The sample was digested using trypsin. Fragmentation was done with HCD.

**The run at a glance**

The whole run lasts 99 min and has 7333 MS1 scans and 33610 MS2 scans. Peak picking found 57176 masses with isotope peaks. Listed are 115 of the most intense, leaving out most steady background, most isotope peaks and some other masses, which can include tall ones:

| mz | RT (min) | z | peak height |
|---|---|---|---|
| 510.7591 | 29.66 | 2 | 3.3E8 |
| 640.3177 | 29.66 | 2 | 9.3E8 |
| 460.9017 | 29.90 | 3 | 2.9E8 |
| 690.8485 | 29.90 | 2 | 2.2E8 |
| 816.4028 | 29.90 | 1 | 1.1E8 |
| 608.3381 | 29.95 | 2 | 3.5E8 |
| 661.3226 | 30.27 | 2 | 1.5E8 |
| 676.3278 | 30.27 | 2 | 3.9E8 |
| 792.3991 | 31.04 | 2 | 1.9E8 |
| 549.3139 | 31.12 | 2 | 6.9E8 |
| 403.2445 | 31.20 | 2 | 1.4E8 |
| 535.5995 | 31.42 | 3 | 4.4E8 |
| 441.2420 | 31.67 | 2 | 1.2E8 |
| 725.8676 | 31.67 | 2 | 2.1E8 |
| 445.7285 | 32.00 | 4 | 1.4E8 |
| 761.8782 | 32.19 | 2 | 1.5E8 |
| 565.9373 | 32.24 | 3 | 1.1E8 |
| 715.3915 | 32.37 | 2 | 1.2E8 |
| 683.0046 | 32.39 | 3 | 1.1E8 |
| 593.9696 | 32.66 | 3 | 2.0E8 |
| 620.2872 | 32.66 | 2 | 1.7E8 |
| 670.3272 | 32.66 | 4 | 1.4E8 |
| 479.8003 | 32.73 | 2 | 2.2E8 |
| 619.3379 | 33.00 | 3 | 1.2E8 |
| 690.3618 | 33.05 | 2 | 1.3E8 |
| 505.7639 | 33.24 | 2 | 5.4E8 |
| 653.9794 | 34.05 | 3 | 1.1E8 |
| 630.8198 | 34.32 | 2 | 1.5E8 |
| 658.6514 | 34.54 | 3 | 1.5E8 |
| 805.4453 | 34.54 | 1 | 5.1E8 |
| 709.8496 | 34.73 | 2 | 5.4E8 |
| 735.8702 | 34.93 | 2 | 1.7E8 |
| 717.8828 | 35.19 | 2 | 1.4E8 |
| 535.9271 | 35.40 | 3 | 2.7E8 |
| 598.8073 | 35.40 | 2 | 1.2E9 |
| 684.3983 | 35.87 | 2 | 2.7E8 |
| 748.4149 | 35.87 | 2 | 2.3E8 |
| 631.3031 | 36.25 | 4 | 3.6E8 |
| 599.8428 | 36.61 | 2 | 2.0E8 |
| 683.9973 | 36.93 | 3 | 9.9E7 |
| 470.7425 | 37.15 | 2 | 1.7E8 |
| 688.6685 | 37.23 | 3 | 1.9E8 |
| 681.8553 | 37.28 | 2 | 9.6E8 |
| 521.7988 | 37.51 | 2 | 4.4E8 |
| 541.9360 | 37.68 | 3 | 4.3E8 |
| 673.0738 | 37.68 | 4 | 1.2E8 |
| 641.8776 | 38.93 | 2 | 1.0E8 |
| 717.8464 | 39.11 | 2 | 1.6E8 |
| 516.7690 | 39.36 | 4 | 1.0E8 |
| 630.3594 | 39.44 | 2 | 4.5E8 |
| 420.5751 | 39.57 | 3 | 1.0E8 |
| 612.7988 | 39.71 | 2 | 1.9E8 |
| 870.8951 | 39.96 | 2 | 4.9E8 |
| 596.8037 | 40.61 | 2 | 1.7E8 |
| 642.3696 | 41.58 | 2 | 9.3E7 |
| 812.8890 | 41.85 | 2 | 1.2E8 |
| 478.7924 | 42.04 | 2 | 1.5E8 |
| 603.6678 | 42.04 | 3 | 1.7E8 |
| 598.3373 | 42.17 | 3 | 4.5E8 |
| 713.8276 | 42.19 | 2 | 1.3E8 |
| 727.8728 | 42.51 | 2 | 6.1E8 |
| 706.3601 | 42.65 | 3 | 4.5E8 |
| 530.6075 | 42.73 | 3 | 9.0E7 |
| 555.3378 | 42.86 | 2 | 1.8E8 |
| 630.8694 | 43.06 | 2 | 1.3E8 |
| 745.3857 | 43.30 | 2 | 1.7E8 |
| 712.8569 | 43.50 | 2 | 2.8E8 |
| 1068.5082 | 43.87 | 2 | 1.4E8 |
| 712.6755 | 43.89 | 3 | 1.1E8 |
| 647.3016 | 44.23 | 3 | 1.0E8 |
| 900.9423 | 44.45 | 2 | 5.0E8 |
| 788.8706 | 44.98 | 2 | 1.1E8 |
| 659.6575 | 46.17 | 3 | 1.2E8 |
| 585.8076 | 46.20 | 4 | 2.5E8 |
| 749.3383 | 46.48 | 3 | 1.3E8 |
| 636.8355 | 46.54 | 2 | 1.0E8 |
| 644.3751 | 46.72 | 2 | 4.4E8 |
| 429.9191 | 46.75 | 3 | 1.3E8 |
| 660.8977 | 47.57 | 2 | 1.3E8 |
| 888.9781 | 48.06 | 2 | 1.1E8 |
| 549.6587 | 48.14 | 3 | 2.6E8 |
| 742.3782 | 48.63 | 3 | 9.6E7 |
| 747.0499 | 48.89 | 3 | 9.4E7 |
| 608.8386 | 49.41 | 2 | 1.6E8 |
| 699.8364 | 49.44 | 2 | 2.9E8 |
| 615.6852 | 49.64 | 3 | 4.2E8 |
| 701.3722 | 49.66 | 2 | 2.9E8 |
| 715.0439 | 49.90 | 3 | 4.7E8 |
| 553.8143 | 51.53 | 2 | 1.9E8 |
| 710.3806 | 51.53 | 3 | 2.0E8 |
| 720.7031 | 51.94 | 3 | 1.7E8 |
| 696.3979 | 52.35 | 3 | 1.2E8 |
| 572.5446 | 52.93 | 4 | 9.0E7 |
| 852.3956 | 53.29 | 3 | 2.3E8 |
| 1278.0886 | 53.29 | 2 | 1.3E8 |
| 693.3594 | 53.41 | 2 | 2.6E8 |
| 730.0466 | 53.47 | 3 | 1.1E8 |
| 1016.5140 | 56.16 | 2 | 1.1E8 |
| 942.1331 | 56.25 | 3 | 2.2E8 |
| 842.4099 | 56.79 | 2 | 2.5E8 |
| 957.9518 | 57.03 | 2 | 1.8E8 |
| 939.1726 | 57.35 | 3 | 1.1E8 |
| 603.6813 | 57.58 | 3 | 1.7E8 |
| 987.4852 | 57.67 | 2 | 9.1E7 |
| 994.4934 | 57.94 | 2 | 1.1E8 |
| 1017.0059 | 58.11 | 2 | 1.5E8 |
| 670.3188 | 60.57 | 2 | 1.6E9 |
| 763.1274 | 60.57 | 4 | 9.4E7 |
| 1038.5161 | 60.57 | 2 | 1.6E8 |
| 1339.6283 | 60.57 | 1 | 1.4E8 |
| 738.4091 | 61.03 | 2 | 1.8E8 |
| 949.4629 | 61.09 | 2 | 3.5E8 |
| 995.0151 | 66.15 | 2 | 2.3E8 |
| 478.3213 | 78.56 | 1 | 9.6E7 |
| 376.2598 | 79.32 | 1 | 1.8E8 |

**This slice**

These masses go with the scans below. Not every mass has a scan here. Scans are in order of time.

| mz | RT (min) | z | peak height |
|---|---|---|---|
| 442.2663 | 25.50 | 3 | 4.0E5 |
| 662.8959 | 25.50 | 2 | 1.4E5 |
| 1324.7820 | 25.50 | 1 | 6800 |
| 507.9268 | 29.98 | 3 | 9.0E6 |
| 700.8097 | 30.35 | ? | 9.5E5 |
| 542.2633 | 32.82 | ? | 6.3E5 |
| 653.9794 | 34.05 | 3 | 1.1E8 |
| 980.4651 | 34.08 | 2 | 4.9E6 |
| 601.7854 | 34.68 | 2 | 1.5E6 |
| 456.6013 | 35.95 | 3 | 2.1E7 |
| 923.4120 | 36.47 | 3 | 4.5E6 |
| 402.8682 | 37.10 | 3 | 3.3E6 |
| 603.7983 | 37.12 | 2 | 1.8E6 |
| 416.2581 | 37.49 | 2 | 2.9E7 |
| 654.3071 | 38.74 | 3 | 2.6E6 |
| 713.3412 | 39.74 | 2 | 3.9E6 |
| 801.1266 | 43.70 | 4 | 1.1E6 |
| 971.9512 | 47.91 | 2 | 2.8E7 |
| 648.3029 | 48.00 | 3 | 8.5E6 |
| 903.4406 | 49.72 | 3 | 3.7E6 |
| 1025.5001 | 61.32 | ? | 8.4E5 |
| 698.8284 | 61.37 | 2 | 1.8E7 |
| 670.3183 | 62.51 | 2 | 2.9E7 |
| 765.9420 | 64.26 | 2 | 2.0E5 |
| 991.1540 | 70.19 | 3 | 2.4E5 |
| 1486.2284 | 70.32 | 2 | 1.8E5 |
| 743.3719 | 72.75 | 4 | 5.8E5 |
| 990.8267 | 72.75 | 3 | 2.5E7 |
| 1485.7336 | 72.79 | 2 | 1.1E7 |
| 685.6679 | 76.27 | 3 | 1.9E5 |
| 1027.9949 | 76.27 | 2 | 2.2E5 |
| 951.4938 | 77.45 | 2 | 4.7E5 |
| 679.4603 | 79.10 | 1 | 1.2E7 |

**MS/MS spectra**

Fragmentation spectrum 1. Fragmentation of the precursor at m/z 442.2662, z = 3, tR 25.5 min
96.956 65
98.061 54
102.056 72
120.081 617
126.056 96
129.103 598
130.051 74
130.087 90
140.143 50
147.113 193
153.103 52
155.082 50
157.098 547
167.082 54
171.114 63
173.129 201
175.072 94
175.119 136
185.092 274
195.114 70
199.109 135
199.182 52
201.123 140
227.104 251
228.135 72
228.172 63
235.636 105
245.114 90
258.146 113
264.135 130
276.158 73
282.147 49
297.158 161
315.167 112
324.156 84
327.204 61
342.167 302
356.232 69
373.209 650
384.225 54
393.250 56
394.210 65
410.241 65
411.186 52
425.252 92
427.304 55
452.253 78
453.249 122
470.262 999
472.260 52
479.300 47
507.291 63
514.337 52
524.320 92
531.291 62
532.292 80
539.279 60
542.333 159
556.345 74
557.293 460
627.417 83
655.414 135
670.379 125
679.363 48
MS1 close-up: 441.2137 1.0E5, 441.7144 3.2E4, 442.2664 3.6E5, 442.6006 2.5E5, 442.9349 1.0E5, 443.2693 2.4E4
Top hit: VKGGLSIISPPEK
Assignment confidence: 0.99
Fragment assignments: Imm-E = 102.06, y(1)-H2O = 129.10, y(1)-NH3 = 130.09, y(1) = 147.11, internal GGL = 228.14, b(2) = 228.17, y(4)²⁺ = 235.64, y(2)-H2O = 258.15, internal SPP-H2O = 264.14, y(2) = 276.16, internal SPP = 282.15, internal GGLS = 315.17, internal PPE = 324.16, internal KGGL = 356.23, y(3) = 373.21, internal SPPE = 411.19, y(4)-H2O = 452.25, y(4) = 470.26, a(6) = 514.34, b(6)-H2O = 524.32, y(5)-H2O = 539.28, b(6) = 542.33, y(5) = 557.29, a(7) = 627.42, b(7) = 655.41, y(6) = 670.38

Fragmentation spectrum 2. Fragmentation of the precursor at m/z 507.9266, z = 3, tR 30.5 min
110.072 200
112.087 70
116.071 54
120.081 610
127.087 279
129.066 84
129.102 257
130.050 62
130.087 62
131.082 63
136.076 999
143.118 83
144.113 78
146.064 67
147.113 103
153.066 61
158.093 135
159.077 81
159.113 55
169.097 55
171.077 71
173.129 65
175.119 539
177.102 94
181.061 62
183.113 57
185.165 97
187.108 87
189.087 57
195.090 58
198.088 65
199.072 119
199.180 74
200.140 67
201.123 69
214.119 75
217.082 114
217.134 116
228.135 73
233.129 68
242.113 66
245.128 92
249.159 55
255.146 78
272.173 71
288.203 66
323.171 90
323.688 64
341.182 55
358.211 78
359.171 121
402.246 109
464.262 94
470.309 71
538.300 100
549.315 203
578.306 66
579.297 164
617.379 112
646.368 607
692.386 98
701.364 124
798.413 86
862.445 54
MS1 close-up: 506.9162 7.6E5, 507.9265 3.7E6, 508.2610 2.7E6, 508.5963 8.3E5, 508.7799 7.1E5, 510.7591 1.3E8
Top hit: K[+43.0058]SVSSQSEPFNLR
Assignment confidence: 0.50
Next best: [+43.0058]-KSVSSQSEPFNLR (prob. 0.30); none of these (prob. 0.20)
Fragment assignments under the best match: Imm-R-NH3 = 112.09, Imm-F = 120.08, a(1) = 144.11, y(1)-NH3 = 158.09, y(1) = 175.12, b(4)-H2O²⁺ = 214.12, b(2)-NH3 = 242.11, y(2) = 288.20, y(5)²⁺ = 323.69, b(3)-NH3 = 341.18, b(3) = 358.21, internal PFN = 359.17, y(3) = 402.25, y(4) = 549.32, y(5) = 646.37, y(7) = 862.45

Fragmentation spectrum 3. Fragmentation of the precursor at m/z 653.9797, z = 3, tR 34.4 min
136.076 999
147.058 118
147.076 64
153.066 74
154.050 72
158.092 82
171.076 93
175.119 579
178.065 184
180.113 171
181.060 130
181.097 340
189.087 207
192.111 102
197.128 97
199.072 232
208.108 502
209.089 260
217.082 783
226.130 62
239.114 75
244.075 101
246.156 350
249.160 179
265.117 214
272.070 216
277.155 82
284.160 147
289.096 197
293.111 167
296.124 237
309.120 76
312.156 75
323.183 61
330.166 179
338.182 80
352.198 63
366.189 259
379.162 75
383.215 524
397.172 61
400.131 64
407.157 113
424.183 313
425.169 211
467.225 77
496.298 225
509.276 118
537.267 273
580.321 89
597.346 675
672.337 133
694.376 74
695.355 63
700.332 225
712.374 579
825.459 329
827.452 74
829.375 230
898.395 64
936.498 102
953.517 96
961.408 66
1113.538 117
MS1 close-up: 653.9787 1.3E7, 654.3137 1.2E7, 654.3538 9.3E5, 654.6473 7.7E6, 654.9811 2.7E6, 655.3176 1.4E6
Top hit: QPSELYEC[+57.0215]QLDTIHAR
Assignment confidence: 0.99
Fragment assignments: Imm-Y = 136.08, y(1)-NH3 = 158.09, y(1) = 175.12, internal SE-CO = 189.09, y(3)²⁺ = 192.11, internal SE-H2O = 199.07, b(2)-H2O = 208.11, b(2)-NH3 = 209.09, internal SE = 217.08, y(2) = 246.16, internal LY-CO = 249.16, internal YE-CO = 265.12, internal LY = 277.16, internal C[+57.0215]Q = 289.10, internal YE = 293.11, b(3)-NH3 = 296.12, internal SEL-H2O = 312.16, internal SEL = 330.17, internal TIH = 352.20, y(3)-NH3 = 366.19, y(3) = 383.22, b(4)-H2O = 424.18, b(4)-NH3 = 425.17, internal DTIH = 467.23, y(4) = 496.30, b(5)-H2O = 537.27, y(5)-NH3 = 580.32, y(5) = 597.35, b(6)-H2O = 700.33, y(6) = 712.37, y(7) = 825.46, b(7)-H2O = 829.38, y(8)-NH3 = 936.50, y(8) = 953.52, y(9) = 1113.54

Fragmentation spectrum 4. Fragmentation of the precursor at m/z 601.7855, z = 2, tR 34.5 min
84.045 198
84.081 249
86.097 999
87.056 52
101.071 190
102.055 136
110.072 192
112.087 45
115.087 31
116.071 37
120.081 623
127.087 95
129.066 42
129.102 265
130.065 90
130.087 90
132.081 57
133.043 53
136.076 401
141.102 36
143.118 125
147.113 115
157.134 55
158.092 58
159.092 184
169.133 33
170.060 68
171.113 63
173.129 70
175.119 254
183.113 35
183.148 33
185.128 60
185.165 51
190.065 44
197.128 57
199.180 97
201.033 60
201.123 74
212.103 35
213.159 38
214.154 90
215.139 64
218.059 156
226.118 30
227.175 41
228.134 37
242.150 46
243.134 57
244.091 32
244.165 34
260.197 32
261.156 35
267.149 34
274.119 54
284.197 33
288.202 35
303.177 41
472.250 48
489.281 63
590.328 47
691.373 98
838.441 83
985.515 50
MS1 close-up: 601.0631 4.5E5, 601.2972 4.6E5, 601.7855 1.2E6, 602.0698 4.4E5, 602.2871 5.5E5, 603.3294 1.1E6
Top hit: GC[+57.0215]FFTTSGGLR
Assignment confidence: 0.99
Fragment assignments: Imm-L/I = 86.10, Imm-R-NH3 = 112.09, Imm-F = 120.08, Imm-C(cam) = 133.04, y(1)-NH3 = 158.09, y(1) = 175.12, a(2) = 190.07, b(2) = 218.06, internal GGL = 228.13, y(2) = 288.20, y(5)-NH3 = 472.25, y(5) = 489.28, y(6) = 590.33, y(7) = 691.37, y(8) = 838.44, y(9) = 985.52

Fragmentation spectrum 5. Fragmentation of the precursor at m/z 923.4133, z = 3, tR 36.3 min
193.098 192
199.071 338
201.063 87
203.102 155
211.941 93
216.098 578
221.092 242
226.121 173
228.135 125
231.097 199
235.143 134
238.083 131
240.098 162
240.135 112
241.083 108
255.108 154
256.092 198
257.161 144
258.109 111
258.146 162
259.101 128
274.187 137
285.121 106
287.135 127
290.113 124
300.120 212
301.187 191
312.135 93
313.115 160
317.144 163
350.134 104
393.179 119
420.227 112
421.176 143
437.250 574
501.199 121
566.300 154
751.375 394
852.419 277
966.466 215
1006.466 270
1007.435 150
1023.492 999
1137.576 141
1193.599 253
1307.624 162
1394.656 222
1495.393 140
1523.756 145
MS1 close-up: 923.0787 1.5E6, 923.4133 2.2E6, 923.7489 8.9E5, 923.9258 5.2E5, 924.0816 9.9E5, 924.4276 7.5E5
Top hit: TNTDGAGYGSTGYGASGGGIGNTGQEYVR selected as M+1
Assignment confidence: 0.90
Fragment assignments: internal GY-CO = 193.10, b(2)-NH3 = 199.07, b(2) = 216.10, internal GY = 221.09, internal GGI = 228.14, internal QE-H2O = 240.10, y(2)-NH3 = 257.16, internal QE = 258.11, internal SGGG = 259.10, y(2) = 274.19, internal TGQ = 287.14, b(3)-NH3 = 300.12, b(3) = 317.14, y(3)-NH3 = 420.23, y(3) = 437.25, y(4) = 566.30, y(6) = 751.38, y(7) = 852.42, y(8) = 966.47, y(9)-NH3 = 1006.47, y(9) = 1023.49, y(11) = 1193.60, y(13) = 1307.62, y(14) = 1394.66

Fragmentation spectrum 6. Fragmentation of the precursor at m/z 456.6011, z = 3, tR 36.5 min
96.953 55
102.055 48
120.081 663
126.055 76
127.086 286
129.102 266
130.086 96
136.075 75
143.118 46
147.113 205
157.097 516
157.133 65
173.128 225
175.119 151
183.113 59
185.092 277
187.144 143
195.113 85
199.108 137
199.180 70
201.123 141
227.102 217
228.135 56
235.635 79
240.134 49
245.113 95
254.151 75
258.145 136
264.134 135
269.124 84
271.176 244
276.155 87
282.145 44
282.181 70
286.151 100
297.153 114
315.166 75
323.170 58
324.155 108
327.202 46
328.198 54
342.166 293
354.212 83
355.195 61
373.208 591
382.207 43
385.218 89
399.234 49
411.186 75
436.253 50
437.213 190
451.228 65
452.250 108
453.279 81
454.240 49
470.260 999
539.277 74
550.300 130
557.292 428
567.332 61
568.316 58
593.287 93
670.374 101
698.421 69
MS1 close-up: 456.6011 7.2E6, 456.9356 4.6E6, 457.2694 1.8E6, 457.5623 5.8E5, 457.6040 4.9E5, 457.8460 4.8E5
Compared with scan 1, this peptide measures about 43.00 Da heavier. Recurring here: scan 1's y(1), y(2), y(3), y(4), y(4)²⁺, y(5) and y(6). Moved by the same mass: scan 1's b(2) to 271.18, b(7) to 698.42.
Top hit: VK[+43.0058]GGLSIISPPEK
Assignment confidence: 0.80
Next best: [+43.0058]-VKGGLSIISPPEK (prob. 0.10)
Fragment assignments under the best match: Imm-E = 102.06, b(2)-H2O²⁺ = 127.09, y(1)-H2O = 129.10, y(1)-NH3 = 130.09, y(1) = 147.11, internal SP-CO = 157.10, internal LS-CO = 173.13, internal LS-H2O = 183.11, internal SP = 185.09, internal PP = 195.11, internal PE-CO = 199.11, internal LS = 201.12, internal PE = 227.10, internal GGL = 228.14, y(4)²⁺ = 235.64, b(2)-NH3 = 254.15, y(2)-H2O = 258.15, internal SPP-H2O = 264.13, b(2) = 271.18, y(2) = 276.16, internal SPP = 282.15, internal K[+43.0058]GG = 286.15, internal GGLS = 315.17, internal PPE = 324.16, b(3) = 328.20, y(3)-H2O = 355.20, y(3) = 373.21, b(4) = 385.22, internal K[+43.0058]GGL = 399.23, internal SPPE = 411.19, y(4)-H2O = 452.25, y(4) = 470.26, y(5)-H2O = 539.28, y(5) = 557.29, y(6) = 670.37, b(7) = 698.42

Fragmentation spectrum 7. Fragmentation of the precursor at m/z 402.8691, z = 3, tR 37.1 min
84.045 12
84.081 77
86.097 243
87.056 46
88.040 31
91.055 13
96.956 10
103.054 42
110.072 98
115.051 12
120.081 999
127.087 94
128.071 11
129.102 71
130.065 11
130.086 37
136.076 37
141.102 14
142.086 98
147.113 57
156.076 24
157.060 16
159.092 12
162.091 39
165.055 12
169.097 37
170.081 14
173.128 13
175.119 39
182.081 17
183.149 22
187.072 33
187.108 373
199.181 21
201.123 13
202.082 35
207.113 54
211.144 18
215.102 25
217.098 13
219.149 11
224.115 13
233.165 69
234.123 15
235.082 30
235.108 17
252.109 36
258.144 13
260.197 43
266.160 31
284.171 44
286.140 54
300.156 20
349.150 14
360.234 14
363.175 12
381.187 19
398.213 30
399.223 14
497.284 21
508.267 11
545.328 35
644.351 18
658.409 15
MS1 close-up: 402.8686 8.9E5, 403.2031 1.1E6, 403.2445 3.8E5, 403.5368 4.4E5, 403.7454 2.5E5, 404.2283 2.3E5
Top hit: DVFSNFVNHK
Assignment confidence: 0.99
Fragment assignments: Imm-K-NH3 = 84.08, Imm-N = 87.06, a(1) = 88.04, Imm-H = 110.07, Imm-F = 120.08, y(1)-H2O = 129.10, y(1)-NH3 = 130.09, y(1) = 147.11, a(2) = 187.11, internal SN = 202.08, internal FS-CO = 207.11, b(2) = 215.10, internal FS-H2O = 217.10, internal NH-CO = 224.12, internal FS = 235.11, internal NH = 252.11, y(2)-H2O = 266.16, y(2) = 284.17, internal FSN = 349.15, y(3)-NH3 = 381.19, y(3) = 398.21, y(4) = 497.28, y(5) = 644.35

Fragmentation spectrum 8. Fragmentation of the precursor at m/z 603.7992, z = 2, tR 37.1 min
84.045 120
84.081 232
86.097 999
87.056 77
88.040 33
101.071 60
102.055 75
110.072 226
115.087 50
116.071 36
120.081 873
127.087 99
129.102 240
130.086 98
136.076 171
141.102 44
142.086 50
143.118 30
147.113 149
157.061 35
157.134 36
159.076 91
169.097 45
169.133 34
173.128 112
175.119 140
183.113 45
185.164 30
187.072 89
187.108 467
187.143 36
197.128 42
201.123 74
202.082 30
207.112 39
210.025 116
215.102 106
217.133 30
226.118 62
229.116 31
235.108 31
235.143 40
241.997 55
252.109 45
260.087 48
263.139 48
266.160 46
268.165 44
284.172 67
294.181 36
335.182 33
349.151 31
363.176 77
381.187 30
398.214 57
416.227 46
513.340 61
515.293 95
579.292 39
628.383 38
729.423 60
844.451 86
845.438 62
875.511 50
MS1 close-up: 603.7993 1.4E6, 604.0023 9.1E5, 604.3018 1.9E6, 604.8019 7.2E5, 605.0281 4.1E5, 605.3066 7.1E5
The same neutral mass as scan 7, in a different charge state and at about the same time. The peaks in common include scan 7's b(2), y(1), y(2) and y(3).
Top hit: DVFSNFVNHK
Assignment confidence: 0.99
Fragment assignments: Imm-K-NH3 = 84.08, Imm-N = 87.06, a(1) = 88.04, Imm-H = 110.07, Imm-F = 120.08, y(1)-H2O = 129.10, y(1)-NH3 = 130.09, y(1) = 147.11, a(2) = 187.11, b(2) = 215.10, y(2)-H2O = 266.16, y(2) = 284.17, internal FSN = 349.15, y(3)-NH3 = 381.19, y(3) = 398.21

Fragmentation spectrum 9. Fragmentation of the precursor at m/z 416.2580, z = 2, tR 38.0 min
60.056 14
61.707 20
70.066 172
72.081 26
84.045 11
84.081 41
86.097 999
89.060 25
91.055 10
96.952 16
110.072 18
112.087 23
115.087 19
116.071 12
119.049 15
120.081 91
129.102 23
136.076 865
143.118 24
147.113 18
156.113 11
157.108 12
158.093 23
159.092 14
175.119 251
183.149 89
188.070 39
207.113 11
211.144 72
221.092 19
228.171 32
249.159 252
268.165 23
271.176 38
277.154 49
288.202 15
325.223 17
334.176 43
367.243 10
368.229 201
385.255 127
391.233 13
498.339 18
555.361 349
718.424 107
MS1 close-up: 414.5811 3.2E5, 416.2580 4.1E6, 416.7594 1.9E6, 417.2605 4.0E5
Top hit: LYGLPLR
Assignment confidence: 0.80
Next best: LYGLPIR (prob. 0.15)
Fragment assignments under the best match: Imm-P = 70.07, Imm-L/I = 86.10, Imm-R-NH3 = 112.09, Imm-Y = 136.08, y(1)-H2O = 157.11, y(1)-NH3 = 158.09, y(1) = 175.12, internal LP-CO = 183.15, internal LP = 211.14, internal YG = 221.09, a(2) = 249.16, internal GLP = 268.17, y(2)-NH3 = 271.18, b(2) = 277.15, y(2) = 288.20, b(3) = 334.18, y(3)-H2O = 367.24, y(3)-NH3 = 368.23, y(3) = 385.26, y(4) = 498.34, y(5) = 555.36, y(6) = 718.42

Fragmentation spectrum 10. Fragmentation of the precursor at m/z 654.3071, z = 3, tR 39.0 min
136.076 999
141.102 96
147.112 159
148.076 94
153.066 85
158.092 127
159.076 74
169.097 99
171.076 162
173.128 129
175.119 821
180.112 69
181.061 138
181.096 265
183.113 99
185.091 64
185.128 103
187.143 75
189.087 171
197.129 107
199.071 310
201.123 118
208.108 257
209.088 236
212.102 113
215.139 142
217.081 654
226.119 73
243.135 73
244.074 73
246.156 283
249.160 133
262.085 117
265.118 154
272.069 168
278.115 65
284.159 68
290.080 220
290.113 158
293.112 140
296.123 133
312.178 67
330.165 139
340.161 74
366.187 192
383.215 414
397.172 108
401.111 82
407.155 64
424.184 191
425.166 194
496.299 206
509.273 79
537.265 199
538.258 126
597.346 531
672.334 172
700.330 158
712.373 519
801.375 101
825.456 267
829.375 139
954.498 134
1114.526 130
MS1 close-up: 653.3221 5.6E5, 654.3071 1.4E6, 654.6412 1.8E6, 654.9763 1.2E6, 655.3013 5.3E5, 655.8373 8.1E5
Against scan 3, the neutral mass is about 0.98 Da heavier. Recurring here: scan 3's y(1), y(2), y(3), y(4), y(5), y(6) and y(7). Shifted by that mass: that scan's y(8) to 954.50, y(9) to 1114.53.
Top hit: QPSELYEC[+57.0215]Q[+0.9840]LDTIHAR
Assignment confidence: 0.99
Fragment assignments: Imm-Y = 136.08, y(1)-NH3 = 158.09, y(1) = 175.12, internal PS = 185.09, internal TI-CO = 187.14, internal SE-CO = 189.09, internal TI-H2O = 197.13, internal SE-H2O = 199.07, b(2)-H2O = 208.11, internal TI = 215.14, internal SE = 217.08, b(2) = 226.12, internal EL = 243.14, y(2) = 246.16, internal EC[+57.0215]-CO = 262.09, internal YE-CO = 265.12, internal EC[+57.0215]-H2O = 272.07, internal EC[+57.0215] = 290.08, internal YE = 293.11, b(3)-NH3 = 296.12, internal SEL = 330.17, y(3)-NH3 = 366.19, y(3) = 383.22, b(4)-H2O = 424.18, b(4)-NH3 = 425.17, y(4) = 496.30, b(5)-H2O = 537.27, y(5) = 597.35, b(6)-H2O = 700.33, y(6) = 712.37, y(7) = 825.46, b(7)-H2O = 829.38, y(8) = 954.50, y(9) = 1114.53

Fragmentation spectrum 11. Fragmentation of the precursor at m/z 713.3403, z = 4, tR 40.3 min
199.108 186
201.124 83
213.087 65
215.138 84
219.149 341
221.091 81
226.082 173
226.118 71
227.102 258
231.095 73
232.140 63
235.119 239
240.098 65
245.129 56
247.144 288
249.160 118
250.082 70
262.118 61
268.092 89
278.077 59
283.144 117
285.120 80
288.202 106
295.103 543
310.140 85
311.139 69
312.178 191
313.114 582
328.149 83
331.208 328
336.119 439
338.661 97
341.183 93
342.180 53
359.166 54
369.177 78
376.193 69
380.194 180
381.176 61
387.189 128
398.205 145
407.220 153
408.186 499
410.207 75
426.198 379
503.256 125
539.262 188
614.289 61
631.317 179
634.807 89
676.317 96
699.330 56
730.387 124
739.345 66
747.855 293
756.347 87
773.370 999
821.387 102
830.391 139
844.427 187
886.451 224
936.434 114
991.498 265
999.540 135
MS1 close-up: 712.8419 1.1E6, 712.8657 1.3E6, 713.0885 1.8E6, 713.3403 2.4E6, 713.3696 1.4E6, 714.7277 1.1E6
Top hit: VFYLGGNPETEFPETQEEQQGRHR selected as M+2
Assignment confidence: 0.90
Fragment assignments: a(2) = 219.15, b(2) = 247.14, y(2) = 312.18, b(3) = 410.21, y(10)²⁺ = 634.81, y(11)²⁺ = 699.33, y(12)-NH3²⁺ = 739.35, y(12)²⁺ = 747.86, y(13)²⁺ = 821.39, y(15)²⁺ = 936.43

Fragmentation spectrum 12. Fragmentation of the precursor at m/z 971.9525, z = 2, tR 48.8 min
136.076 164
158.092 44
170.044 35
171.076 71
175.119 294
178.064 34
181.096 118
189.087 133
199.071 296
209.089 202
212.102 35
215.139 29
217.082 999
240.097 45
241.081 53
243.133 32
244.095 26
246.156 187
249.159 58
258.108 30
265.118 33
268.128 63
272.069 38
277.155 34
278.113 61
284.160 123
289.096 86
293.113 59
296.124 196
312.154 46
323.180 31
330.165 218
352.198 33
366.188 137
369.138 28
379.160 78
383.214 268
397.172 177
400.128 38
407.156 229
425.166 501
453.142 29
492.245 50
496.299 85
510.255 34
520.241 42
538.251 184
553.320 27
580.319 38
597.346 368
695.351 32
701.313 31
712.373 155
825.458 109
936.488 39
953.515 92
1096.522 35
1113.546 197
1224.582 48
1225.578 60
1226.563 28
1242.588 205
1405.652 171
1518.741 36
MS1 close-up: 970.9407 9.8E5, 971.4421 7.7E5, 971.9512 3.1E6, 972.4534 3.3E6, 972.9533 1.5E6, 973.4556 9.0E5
Against scan 3, this peptide measures about 17.03 Da lighter. Recurring here: scan 3's y(2), y(3), y(4), y(5), y(6), y(7), y(8) and y(9).
Top hit: [-17.0265]-QPSELYEC[+57.0215]QLDTIHAR
Assignment confidence: 0.99
Fragment assignments: Imm-Y = 136.08, y(1)-NH3 = 158.09, y(1) = 175.12, a(2) = 181.10, internal SE-CO = 189.09, internal SE-H2O = 199.07, b(2) = 209.09, internal TI = 215.14, internal SE = 217.08, internal EL = 243.13, y(2) = 246.16, internal LY-CO = 249.16, internal YE-CO = 265.12, a(3) = 268.13, internal LY = 277.16, b(3)-H2O = 278.11, internal C[+57.0215]Q = 289.10, internal YE = 293.11, b(3) = 296.12, internal SEL-H2O = 312.15, internal SEL = 330.17, internal TIH = 352.20, y(3)-NH3 = 366.19, y(3) = 383.21, a(4) = 397.17, b(4)-H2O = 407.16, b(4) = 425.17, internal YEC[+57.0215] = 453.14, y(4) = 496.30, a(5) = 510.26, b(5)-H2O = 520.24, b(5) = 538.25, y(5)-NH3 = 580.32, y(5) = 597.35, y(6)-NH3 = 695.35, b(6) = 701.31, y(6) = 712.37, y(7) = 825.46, y(8)-NH3 = 936.49, y(8) = 953.52, y(9)-NH3 = 1096.52, y(9) = 1113.55, y(10)-H2O = 1224.58, y(10)-H2O+i = 1225.58, y(10) = 1242.59, y(11) = 1405.65, y(12) = 1518.74

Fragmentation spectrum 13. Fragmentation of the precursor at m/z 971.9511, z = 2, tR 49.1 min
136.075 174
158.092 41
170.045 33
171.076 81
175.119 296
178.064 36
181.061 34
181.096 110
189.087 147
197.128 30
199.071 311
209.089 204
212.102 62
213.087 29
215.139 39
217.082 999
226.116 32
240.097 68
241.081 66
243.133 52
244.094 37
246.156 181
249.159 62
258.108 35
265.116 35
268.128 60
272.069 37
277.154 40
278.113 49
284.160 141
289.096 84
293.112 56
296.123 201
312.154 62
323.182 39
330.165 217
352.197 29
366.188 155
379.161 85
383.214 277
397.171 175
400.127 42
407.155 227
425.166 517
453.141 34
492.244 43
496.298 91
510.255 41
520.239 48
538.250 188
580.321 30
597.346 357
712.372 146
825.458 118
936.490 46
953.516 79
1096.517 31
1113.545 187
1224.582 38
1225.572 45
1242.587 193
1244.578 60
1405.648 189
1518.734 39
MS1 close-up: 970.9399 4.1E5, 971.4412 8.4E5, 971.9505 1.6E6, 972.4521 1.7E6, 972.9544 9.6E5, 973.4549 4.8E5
Same precursor as scan 12 and at about the same time. Shared peaks include scan 12's y(5), y(6), y(7), y(8), y(9), y(10), y(11) and y(12).
Top hit: [-17.0265]-QPSELYEC[+57.0215]QLDTIHAR
Assignment confidence: 0.99
Fragment assignments: Imm-Y = 136.08, y(1)-NH3 = 158.09, y(1) = 175.12, a(2) = 181.10, internal SE-CO = 189.09, internal TI-H2O = 197.13, internal SE-H2O = 199.07, b(2) = 209.09, internal TI = 215.14, internal SE = 217.08, internal EL = 243.13, y(2) = 246.16, internal LY-CO = 249.16, internal YE-CO = 265.12, a(3) = 268.13, internal LY = 277.15, b(3)-H2O = 278.11, internal C[+57.0215]Q = 289.10, internal YE = 293.11, b(3) = 296.12, internal SEL-H2O = 312.15, internal SEL = 330.17, internal TIH = 352.20, y(3)-NH3 = 366.19, y(3) = 383.21, a(4) = 397.17, b(4)-H2O = 407.16, b(4) = 425.17, internal YEC[+57.0215] = 453.14, y(4) = 496.30, a(5) = 510.26, b(5)-H2O = 520.24, b(5) = 538.25, y(5)-NH3 = 580.32, y(5) = 597.35, y(6) = 712.37, y(7) = 825.46, y(8)-NH3 = 936.49, y(8) = 953.52, y(9)-NH3 = 1096.52, y(9) = 1113.55, y(10)-H2O = 1224.58, y(10)-NH3 = 1225.57, y(10) = 1242.59, y(11) = 1405.65, y(12) = 1518.73

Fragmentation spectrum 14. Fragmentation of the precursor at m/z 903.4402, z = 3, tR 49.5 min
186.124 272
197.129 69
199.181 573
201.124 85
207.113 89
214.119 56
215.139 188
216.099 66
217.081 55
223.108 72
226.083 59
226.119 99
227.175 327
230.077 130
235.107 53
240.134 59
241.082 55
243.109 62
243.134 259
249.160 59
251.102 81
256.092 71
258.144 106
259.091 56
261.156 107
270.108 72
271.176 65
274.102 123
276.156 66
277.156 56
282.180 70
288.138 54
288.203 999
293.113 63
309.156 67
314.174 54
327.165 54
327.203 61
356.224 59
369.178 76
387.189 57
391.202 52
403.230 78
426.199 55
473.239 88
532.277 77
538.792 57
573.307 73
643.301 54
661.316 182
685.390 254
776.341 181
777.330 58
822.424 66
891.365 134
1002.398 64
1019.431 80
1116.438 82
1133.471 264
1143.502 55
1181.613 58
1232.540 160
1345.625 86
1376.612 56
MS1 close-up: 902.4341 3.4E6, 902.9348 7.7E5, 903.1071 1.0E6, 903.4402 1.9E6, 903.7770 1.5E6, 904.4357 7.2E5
Top hit: RFYLAGNHEQEFLRYQHQ[+0.9840]QGGK selected as M+1
Assignment confidence: 0.15
Next best: RFYLAGNHEQEFLRYQHQQ[+0.9840]GGK selected as M+1 (prob. 0.15); RFYLAGNHEQEFLRYQ[+0.9840]HQQGGK selected as M+1 (prob. 0.15); none of these (prob. 0.55)
Fragment assignments under the best match: y(2)-H2O = 186.12, y(3) = 261.16, b(7) = 822.42, b(11) = 1345.63

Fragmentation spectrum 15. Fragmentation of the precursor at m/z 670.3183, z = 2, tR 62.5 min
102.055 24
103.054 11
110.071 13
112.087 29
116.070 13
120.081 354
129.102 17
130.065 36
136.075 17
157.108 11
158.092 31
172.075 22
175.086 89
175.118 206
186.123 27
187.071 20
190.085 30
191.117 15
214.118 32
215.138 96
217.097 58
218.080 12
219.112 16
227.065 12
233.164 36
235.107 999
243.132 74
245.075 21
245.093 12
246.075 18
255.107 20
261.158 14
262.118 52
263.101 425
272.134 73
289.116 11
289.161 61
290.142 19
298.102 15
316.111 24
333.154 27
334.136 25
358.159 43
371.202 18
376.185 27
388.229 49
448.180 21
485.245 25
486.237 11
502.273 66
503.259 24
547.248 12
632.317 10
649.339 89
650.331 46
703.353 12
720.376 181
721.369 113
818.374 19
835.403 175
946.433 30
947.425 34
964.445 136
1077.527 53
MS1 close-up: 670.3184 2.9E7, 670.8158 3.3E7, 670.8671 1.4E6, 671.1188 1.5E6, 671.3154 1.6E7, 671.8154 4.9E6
Top hit: DFLEDAFNVNR
Assignment confidence: 0.99
Fragment assignments: Imm-E = 102.06, Imm-R-NH3 = 112.09, Imm-F = 120.08, y(1)-H2O = 157.11, y(1)-NH3 = 158.09, y(1) = 175.12, internal NV-CO = 186.12, internal DA = 187.07, internal AF-CO = 191.12, internal NV = 214.12, internal LE-CO = 215.14, internal AF = 219.11, internal ED-H2O = 227.07, internal FL-CO = 233.16, a(2) = 235.11, internal LE = 243.13, internal ED = 245.08, b(2)-H2O = 245.09, internal FL = 261.16, internal FN = 262.12, b(2) = 263.10, y(2)-NH3 = 272.13, y(2) = 289.16, internal EDA-H2O = 298.10, internal EDA = 316.11, internal AFN = 333.15, internal DAF = 334.14, internal LED = 358.16, y(3)-NH3 = 371.20, b(3) = 376.19, y(3) = 388.23, internal DAFN = 448.18, y(4)-NH3 = 485.25, y(4) = 502.27, y(5)-NH3 = 632.32, y(5) = 649.34, y(6)-NH3 = 703.35, y(6) = 720.38, y(7)-NH3 = 818.37, y(7) = 835.40, y(8)-H2O = 946.43, y(8)-NH3 = 947.43, y(8) = 964.45, y(9) = 1077.53

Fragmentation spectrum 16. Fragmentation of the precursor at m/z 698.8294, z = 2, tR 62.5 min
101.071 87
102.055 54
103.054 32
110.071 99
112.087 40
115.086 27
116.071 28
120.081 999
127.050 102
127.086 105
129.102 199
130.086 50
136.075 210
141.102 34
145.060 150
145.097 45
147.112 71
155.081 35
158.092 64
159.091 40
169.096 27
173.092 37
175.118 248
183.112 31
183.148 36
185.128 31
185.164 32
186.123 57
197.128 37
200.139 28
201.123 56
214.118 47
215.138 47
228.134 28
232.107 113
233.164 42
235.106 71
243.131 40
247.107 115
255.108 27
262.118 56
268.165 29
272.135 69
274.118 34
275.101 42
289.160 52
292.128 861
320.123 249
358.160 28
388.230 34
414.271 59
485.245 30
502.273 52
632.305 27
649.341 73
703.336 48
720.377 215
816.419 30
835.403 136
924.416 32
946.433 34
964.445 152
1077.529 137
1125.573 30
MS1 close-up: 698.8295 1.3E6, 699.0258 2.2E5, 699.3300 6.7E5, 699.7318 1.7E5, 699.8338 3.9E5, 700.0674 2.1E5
Against scan 15, this peptide measures about 57.02 Da heavier. Shared peaks include that scan's y(2), y(3), y(4), y(5), y(6), y(7), y(8) and y(9). Shifted by that mass: that scan's b(2) to 320.12.
Top hit: [+57.0215]-DFLEDAFNVNR
Assignment confidence: 0.55
Next best: D[+57.0215]FLEDAFNVNR (prob. 0.15); none of these (prob. 0.30)
Fragment assignments under the best match: Imm-E = 102.06, Imm-R-NH3 = 112.09, Imm-F = 120.08, a(1) = 145.06, y(1)-NH3 = 158.09, y(1) = 175.12, internal NV-CO = 186.12, internal NV = 214.12, internal LE-CO = 215.14, internal LE = 243.13, internal FN = 262.12, y(2)-NH3 = 272.14, y(2) = 289.16, a(2) = 292.13, b(2) = 320.12, internal LED = 358.16, y(3) = 388.23, y(4)-NH3 = 485.25, y(4) = 502.27, y(5) = 649.34, y(6) = 720.38, y(7) = 835.40, y(8)-H2O = 946.43, y(8) = 964.45, y(9) = 1077.53

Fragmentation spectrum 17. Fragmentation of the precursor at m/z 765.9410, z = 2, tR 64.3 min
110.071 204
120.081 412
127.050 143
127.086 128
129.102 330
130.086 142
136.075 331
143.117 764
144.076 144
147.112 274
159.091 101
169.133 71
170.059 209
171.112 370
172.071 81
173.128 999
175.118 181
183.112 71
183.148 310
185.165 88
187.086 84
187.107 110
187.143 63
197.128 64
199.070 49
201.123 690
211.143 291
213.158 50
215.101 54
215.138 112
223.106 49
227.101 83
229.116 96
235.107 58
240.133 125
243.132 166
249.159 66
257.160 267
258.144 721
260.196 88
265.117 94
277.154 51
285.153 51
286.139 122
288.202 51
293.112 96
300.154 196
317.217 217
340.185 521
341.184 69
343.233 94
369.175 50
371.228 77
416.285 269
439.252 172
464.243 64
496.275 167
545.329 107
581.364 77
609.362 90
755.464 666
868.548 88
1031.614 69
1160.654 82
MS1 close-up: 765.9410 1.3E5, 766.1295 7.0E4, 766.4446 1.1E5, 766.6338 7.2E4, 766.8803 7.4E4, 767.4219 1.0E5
Top hit: SLGIEYIPLEVGIK
Assignment confidence: 0.99
Fragment assignments: y(1)-H2O = 129.10, y(1)-NH3 = 130.09, Imm-Y = 136.08, internal LG-CO = 143.12, y(1) = 147.11, internal LG = 171.11, a(2) = 173.13, b(2)-H2O = 183.11, internal IP-CO = 183.15, b(2) = 201.12, internal IP = 211.14, internal IE-CO = 215.14, internal EV = 229.12, b(3)-H2O = 240.13, internal IE = 243.13, internal YI-CO = 249.16, b(3) = 258.14, y(2) = 260.20, internal EY-CO = 265.12, internal YI = 277.15, internal EVG = 286.14, internal EY = 293.11, internal GIE = 300.15, y(3) = 317.22, internal PLE = 340.19, a(4) = 343.23, b(4) = 371.23, y(4) = 416.29, internal PLEV = 439.25, internal PLEVG = 496.28, y(5) = 545.33, internal PLEVGI = 609.36, y(7) = 755.46, y(8) = 868.55, y(9) = 1031.61, y(10) = 1160.65

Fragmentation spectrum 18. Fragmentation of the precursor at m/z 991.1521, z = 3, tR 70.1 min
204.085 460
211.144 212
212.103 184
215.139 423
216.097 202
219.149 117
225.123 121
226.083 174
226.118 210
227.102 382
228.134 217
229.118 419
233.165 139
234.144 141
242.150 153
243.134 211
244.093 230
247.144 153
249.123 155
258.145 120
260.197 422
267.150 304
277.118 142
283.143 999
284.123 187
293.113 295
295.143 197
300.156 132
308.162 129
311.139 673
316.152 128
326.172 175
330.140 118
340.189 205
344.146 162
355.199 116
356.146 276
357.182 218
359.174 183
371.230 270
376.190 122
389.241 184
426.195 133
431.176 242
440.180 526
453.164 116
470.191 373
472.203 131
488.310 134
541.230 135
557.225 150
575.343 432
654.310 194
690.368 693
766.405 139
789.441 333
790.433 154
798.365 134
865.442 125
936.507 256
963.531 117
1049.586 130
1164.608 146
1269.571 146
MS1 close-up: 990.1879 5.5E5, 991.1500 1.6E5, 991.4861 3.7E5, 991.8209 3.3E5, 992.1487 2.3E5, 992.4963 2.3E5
Top hit: FYEITPEENSQLQDLDIFVN[+0.9840]SVEIK
Assignment confidence: 0.99
Fragment assignments: y(2) = 260.20, a(2) = 283.14, b(2) = 311.14, internal SVE = 316.15, internal NSQ = 330.14, internal DLD = 344.15, internal PEE = 356.15, y(3)-H2O = 371.23, internal DIF = 376.19, y(3) = 389.24, internal N[+0.9840]SVE = 431.18, b(3) = 440.18, internal PEEN = 470.19, internal QDLD = 472.20, y(4) = 488.31, internal PEENS = 557.23, y(5) = 575.34, b(5) = 654.31, y(6) = 690.37, y(7) = 789.44, y(8) = 936.51, y(9) = 1049.59, y(10) = 1164.61

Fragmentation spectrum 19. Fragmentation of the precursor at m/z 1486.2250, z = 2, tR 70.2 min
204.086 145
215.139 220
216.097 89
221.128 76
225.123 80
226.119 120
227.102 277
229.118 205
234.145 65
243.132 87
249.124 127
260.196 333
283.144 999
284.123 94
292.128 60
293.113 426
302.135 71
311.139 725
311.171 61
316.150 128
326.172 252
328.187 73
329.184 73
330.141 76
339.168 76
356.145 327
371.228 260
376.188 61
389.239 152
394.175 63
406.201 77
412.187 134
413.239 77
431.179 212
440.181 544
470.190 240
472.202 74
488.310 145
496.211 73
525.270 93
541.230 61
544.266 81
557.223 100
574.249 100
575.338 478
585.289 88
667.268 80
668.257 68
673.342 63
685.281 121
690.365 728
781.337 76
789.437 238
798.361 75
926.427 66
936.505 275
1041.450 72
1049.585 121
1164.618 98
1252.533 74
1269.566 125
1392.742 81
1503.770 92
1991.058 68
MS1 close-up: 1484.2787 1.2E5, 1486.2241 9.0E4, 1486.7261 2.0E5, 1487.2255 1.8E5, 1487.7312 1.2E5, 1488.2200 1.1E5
Same neutral mass as scan 18, at another charge and at about the same time. The peaks in common include that scan's y(3), y(4), y(5), y(6), y(7), y(8), y(9) and y(10).
Top hit: FYEITPEENSQLQDLDIFVN[+0.9840]SVEIK
Assignment confidence: 0.99
Fragment assignments: internal IT = 215.14, internal SQ = 216.10, internal EI-H2O = 225.12, internal PE = 227.10, internal DL = 229.12, internal EI = 243.13, y(2) = 260.20, a(2) = 283.14, internal VN[+0.9840]S-H2O = 284.12, internal YE = 293.11, internal VN[+0.9840]S = 302.14, b(2) = 311.14, internal SQL-H2O = 311.17, internal SVE = 316.15, internal SQL = 329.18, internal NSQ = 330.14, internal PEE = 356.15, y(3)-H2O = 371.23, internal DIF = 376.19, y(3) = 389.24, a(3) = 412.19, internal N[+0.9840]SVE = 431.18, b(3) = 440.18, internal PEEN = 470.19, internal QDLD = 472.20, y(4) = 488.31, internal PEENS = 557.22, y(5) = 575.34, y(6)-NH3 = 673.34, internal PEENSQ = 685.28, y(6) = 690.37, y(7) = 789.44, y(8) = 936.51, y(9) = 1049.59, y(10) = 1164.62, y(13)-NH3 = 1503.77

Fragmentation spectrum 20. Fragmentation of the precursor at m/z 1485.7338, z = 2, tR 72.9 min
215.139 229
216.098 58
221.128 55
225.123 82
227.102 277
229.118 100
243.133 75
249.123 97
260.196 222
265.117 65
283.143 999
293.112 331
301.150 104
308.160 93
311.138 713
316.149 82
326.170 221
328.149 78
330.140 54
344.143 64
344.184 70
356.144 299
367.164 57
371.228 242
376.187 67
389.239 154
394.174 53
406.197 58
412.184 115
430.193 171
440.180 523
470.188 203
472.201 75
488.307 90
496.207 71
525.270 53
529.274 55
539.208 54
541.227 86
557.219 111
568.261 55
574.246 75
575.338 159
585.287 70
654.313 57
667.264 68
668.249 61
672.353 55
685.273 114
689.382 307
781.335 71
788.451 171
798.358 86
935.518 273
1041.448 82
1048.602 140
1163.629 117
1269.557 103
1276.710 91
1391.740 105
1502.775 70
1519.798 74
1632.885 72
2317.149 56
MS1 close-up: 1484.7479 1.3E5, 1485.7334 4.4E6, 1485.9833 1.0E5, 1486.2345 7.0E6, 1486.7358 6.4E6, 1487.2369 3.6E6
Compared with scan 18, the neutral mass is about 0.98 Da lighter. Shared peaks include that scan's b(2), b(3), b(5), y(2), y(3), y(4) and y(5). Shifted by that mass: scan 18's y(6) to 689.38, y(7) to 788.45, y(8) to 935.52, y(9) to 1048.60, y(10) to 1163.63.
Top hit: FYEITPEENSQLQDLDIFVNSVEIK
Assignment confidence: 0.99
Fragment assignments: internal IT = 215.14, internal SQ = 216.10, internal EI-H2O = 225.12, internal PE = 227.10, internal DL = 229.12, internal EI = 243.13, y(2) = 260.20, internal YE-CO = 265.12, a(2) = 283.14, internal YE = 293.11, internal VNS = 301.15, b(2) = 311.14, internal SVE = 316.15, internal TPE = 328.15, internal NSQ = 330.14, internal DLD = 344.14, internal PEE = 356.14, y(3)-H2O = 371.23, internal DIF = 376.19, y(3) = 389.24, internal YEI = 406.20, a(3) = 412.18, internal NSVE = 430.19, b(3) = 440.18, internal PEEN = 470.19, internal QDLD = 472.20, y(4) = 488.31, internal PEENS = 557.22, y(5) = 575.34, b(5) = 654.31, y(6)-NH3 = 672.35, internal PEENSQ = 685.27, y(6) = 689.38, y(7) = 788.45, y(8) = 935.52, y(9) = 1048.60, y(10) = 1163.63, y(11) = 1276.71, y(12) = 1391.74, y(13)-NH3 = 1502.78, y(13) = 1519.80, y(14) = 1632.89, y(20) = 2317.15

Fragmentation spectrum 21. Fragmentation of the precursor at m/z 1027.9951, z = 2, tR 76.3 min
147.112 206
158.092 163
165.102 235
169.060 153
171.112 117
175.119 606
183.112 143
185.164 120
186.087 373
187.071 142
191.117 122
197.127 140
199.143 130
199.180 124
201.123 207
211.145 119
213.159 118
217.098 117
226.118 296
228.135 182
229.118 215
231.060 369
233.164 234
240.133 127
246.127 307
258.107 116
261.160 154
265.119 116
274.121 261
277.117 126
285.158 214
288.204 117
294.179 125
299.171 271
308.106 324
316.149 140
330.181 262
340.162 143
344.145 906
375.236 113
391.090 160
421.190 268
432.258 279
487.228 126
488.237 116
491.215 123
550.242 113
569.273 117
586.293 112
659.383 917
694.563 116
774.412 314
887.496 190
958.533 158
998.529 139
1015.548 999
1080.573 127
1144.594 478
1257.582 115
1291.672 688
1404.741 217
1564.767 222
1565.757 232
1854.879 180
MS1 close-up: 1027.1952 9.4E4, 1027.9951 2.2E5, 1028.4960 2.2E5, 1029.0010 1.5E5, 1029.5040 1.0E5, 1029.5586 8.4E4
Top hit: DDIFC[+57.0215]LFEGALDNLGSLR
Assignment confidence: 0.99
Fragment assignments: y(1)-NH3 = 158.09, internal EG-H2O = 169.06, internal LG = 171.11, y(1) = 175.12, internal SL-H2O = 183.11, internal EG = 187.07, internal SL = 201.12, internal NL = 228.14, internal DI = 229.12, b(2) = 231.06, internal IF-CO = 233.16, internal C[+57.0215]L-CO = 246.13, internal EGA = 258.11, internal IF = 261.16, internal C[+57.0215]L = 274.12, internal FE = 277.12, internal NLG = 285.16, y(2) = 288.20, internal FC[+57.0215] = 308.11, a(3) = 316.15, b(3) = 344.15, y(3) = 375.24, internal IFC[+57.0215] = 421.19, y(4) = 432.26, b(4) = 491.22, y(6) = 659.38, y(7) = 774.41, y(8) = 887.50, y(9) = 958.53, y(10)-NH3 = 998.53, y(10) = 1015.55, y(11) = 1144.59, y(12) = 1291.67, y(13) = 1404.74, y(14) = 1564.77, y(14)+i = 1565.76

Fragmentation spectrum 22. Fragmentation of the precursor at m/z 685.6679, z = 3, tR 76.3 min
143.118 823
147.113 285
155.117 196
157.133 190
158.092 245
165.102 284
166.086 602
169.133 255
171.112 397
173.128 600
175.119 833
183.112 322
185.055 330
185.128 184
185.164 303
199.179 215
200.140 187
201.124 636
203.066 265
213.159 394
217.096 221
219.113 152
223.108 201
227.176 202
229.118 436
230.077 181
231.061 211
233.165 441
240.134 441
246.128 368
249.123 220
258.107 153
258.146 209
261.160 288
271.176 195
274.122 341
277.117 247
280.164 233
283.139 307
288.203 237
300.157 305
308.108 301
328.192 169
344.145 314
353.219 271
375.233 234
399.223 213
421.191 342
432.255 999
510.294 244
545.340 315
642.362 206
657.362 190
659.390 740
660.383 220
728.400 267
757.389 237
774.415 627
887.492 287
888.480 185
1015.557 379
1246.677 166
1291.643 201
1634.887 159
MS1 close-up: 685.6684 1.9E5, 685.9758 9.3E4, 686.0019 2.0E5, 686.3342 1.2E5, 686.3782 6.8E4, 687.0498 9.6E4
Same neutral mass as scan 21, at another charge and at about the same time. The peaks in common include scan 21's y(1), y(2), y(3), y(4), y(6), y(7), y(8) and y(10).
Top hit: DDIFC[+57.0215]LFEGALDNLGSLR
Assignment confidence: 0.99
Fragment assignments: y(1)-NH3 = 158.09, y(1) = 175.12, a(2) = 203.07, b(2) = 231.06, internal LGS-H2O = 240.13, internal EGA = 258.11, internal LGS = 258.15, y(2)-NH3 = 271.18, y(2) = 288.20, internal ALD = 300.16, b(3) = 344.15, y(3) = 375.23, internal IFC[+57.0215] = 421.19, y(4) = 432.26, y(5) = 545.34, y(6)-NH3 = 642.36, y(6) = 659.39, y(7)-NH3 = 757.39, y(7) = 774.42, y(8) = 887.49, y(10) = 1015.56

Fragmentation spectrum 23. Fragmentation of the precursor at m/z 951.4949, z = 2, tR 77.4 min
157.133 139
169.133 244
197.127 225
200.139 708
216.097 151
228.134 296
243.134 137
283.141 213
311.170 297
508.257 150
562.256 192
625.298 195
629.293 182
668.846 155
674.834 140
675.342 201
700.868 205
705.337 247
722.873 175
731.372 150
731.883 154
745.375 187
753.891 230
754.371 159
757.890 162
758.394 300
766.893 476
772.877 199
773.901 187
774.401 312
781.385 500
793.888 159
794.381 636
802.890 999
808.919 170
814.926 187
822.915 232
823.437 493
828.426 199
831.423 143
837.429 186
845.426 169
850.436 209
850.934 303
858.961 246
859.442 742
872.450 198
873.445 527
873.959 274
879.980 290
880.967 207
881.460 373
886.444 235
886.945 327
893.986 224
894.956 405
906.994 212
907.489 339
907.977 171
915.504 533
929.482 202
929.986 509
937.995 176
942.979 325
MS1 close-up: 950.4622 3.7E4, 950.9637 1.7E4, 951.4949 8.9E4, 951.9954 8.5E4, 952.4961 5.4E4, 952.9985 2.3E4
Top hit: unidentified

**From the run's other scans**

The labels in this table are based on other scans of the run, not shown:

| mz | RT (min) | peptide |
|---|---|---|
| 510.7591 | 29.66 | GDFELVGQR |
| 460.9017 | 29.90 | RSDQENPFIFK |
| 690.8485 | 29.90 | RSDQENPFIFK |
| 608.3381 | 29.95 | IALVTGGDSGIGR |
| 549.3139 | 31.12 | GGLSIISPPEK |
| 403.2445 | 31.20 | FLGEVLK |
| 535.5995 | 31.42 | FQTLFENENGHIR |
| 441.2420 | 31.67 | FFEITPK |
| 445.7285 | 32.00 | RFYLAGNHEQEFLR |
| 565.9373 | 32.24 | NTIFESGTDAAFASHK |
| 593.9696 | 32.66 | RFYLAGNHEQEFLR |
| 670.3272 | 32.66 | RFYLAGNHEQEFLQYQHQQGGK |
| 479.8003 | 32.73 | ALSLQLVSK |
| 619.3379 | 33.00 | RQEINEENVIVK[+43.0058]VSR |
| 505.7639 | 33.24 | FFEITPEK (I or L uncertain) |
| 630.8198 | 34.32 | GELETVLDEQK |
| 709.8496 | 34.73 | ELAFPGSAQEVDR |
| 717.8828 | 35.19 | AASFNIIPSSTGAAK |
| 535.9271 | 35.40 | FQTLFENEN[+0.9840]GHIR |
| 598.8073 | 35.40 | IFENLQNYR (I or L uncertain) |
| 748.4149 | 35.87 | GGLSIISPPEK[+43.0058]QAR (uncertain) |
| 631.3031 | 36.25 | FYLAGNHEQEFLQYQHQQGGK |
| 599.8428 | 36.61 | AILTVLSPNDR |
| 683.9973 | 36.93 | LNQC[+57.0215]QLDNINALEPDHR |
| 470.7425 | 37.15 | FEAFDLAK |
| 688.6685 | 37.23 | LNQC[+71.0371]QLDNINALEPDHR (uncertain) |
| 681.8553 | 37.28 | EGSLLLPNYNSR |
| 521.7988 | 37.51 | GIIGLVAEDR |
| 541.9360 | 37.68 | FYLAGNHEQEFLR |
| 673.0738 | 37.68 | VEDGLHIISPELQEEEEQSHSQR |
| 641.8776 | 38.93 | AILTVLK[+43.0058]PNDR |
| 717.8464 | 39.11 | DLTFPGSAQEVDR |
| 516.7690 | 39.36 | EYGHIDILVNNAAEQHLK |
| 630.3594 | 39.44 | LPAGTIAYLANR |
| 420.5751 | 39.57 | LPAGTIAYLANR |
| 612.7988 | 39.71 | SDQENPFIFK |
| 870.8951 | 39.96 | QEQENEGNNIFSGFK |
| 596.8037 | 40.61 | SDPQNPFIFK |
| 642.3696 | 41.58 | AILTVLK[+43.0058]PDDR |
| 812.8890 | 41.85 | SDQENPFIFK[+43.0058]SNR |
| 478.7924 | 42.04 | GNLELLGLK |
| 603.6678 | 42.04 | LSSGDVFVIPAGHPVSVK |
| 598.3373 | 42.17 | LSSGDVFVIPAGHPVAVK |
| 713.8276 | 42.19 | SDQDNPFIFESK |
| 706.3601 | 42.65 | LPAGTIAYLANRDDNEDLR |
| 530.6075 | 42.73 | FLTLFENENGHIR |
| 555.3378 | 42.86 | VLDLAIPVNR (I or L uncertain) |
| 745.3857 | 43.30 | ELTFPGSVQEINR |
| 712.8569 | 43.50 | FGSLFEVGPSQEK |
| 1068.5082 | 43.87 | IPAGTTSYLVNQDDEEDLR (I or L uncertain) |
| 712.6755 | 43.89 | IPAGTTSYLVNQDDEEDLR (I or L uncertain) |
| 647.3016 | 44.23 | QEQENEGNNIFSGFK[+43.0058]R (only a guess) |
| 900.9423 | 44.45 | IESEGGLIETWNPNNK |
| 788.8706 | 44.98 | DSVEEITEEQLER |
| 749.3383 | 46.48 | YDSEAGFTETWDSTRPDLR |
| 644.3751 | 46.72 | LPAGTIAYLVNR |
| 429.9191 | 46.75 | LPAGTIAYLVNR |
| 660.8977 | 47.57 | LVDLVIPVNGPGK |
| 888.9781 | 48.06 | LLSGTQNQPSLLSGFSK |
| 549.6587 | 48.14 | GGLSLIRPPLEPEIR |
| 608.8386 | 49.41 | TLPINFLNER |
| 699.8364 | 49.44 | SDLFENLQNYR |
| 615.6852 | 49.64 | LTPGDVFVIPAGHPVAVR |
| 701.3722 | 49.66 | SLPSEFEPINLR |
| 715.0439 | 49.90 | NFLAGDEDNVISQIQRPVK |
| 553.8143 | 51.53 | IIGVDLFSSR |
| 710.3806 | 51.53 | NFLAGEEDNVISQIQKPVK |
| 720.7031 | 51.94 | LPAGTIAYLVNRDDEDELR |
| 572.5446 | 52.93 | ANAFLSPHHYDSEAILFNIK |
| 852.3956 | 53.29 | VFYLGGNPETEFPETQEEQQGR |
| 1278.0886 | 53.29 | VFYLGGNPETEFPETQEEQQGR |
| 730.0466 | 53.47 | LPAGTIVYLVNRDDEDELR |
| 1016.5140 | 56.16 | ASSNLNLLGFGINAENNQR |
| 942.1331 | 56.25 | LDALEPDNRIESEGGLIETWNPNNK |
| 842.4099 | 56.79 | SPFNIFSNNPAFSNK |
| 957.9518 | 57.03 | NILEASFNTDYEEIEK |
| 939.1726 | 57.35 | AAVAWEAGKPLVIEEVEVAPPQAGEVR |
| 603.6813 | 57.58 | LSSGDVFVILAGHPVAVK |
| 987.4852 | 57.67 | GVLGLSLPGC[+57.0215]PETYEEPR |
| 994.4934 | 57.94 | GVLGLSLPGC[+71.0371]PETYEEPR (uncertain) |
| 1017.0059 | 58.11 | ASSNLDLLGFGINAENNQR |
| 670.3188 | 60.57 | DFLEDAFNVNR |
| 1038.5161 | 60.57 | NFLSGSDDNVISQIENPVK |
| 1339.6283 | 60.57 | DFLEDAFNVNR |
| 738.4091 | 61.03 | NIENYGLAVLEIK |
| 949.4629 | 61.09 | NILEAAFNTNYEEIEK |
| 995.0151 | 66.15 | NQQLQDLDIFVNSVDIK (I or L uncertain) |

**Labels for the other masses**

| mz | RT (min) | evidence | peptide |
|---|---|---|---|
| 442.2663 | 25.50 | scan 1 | VKGGLSIISPPEK |
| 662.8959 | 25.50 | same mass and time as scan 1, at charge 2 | VKGGLSIISPPEK |
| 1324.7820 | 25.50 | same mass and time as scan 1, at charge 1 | VKGGLSIISPPEK |
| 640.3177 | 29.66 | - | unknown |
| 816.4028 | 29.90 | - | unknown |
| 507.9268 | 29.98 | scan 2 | K[+43.0058]SVSSQSEPFNLR (site uncertain) |
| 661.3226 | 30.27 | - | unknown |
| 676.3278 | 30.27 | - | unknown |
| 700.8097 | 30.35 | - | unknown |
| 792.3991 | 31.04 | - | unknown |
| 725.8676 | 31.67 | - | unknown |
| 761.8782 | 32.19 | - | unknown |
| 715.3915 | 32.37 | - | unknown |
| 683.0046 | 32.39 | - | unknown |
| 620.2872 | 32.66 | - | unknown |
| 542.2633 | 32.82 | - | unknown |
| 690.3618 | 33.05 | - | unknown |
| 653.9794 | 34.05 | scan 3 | QPSELYEC[+57.0215]QLDTIHAR |
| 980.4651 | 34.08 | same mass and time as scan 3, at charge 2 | QPSELYEC[+57.0215]QLDTIHAR |
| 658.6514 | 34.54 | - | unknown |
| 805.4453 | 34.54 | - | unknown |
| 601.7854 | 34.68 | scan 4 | GC[+57.0215]FFTTSGGLR |
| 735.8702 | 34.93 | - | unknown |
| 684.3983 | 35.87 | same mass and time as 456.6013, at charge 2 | VK[+43.0058]GGLSIISPPEK (site uncertain) |
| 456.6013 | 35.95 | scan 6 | VK[+43.0058]GGLSIISPPEK (site uncertain) |
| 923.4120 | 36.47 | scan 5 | TNTDGAGYGSTGYGASGGGIGNTGQEYVR selected as M+1 |
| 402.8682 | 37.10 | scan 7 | DVFSNFVNHK |
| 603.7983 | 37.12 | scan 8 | DVFSNFVNHK |
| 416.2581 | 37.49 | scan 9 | LYGLPLR (I or L uncertain) |
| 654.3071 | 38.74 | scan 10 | QPSELYEC[+57.0215]Q[+0.9840]LDTIHAR |
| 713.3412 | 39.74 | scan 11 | VFYLGGNPETEFPETQEEQQGRHR selected as M+2 |
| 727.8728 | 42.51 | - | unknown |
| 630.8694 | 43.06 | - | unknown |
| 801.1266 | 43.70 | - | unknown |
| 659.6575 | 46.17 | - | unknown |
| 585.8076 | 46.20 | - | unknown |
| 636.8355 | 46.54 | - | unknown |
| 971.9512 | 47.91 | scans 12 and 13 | [-17.0265]-QPSELYEC[+57.0215]QLDTIHAR |
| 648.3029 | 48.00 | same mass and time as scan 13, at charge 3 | [-17.0265]-QPSELYEC[+57.0215]QLDTIHAR |
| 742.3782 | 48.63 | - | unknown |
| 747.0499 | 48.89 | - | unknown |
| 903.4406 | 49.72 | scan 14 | RFYLAGNHEQEFLRYQHQ[+0.9840]QGGK selected as M+1 (only a guess) |
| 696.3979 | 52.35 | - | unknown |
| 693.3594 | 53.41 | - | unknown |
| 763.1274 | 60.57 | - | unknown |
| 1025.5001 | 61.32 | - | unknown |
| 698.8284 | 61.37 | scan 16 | [+57.0215]-DFLEDAFNVNR (uncertain) |
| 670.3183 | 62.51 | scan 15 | DFLEDAFNVNR |
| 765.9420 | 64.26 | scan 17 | SLGIEYIPLEVGIK |
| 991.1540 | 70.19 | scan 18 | FYEITPEENSQLQDLDIFVN[+0.9840]SVEIK |
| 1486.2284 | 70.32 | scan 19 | FYEITPEENSQLQDLDIFVN[+0.9840]SVEIK |
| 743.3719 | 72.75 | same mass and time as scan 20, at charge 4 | FYEITPEENSQLQDLDIFVNSVEIK |
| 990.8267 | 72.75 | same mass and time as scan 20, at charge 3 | FYEITPEENSQLQDLDIFVNSVEIK |
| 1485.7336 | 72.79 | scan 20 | FYEITPEENSQLQDLDIFVNSVEIK |
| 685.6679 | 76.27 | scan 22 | DDIFC[+57.0215]LFEGALDNLGSLR |
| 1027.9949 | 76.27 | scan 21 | DDIFC[+57.0215]LFEGALDNLGSLR |
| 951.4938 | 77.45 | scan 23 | unknown |
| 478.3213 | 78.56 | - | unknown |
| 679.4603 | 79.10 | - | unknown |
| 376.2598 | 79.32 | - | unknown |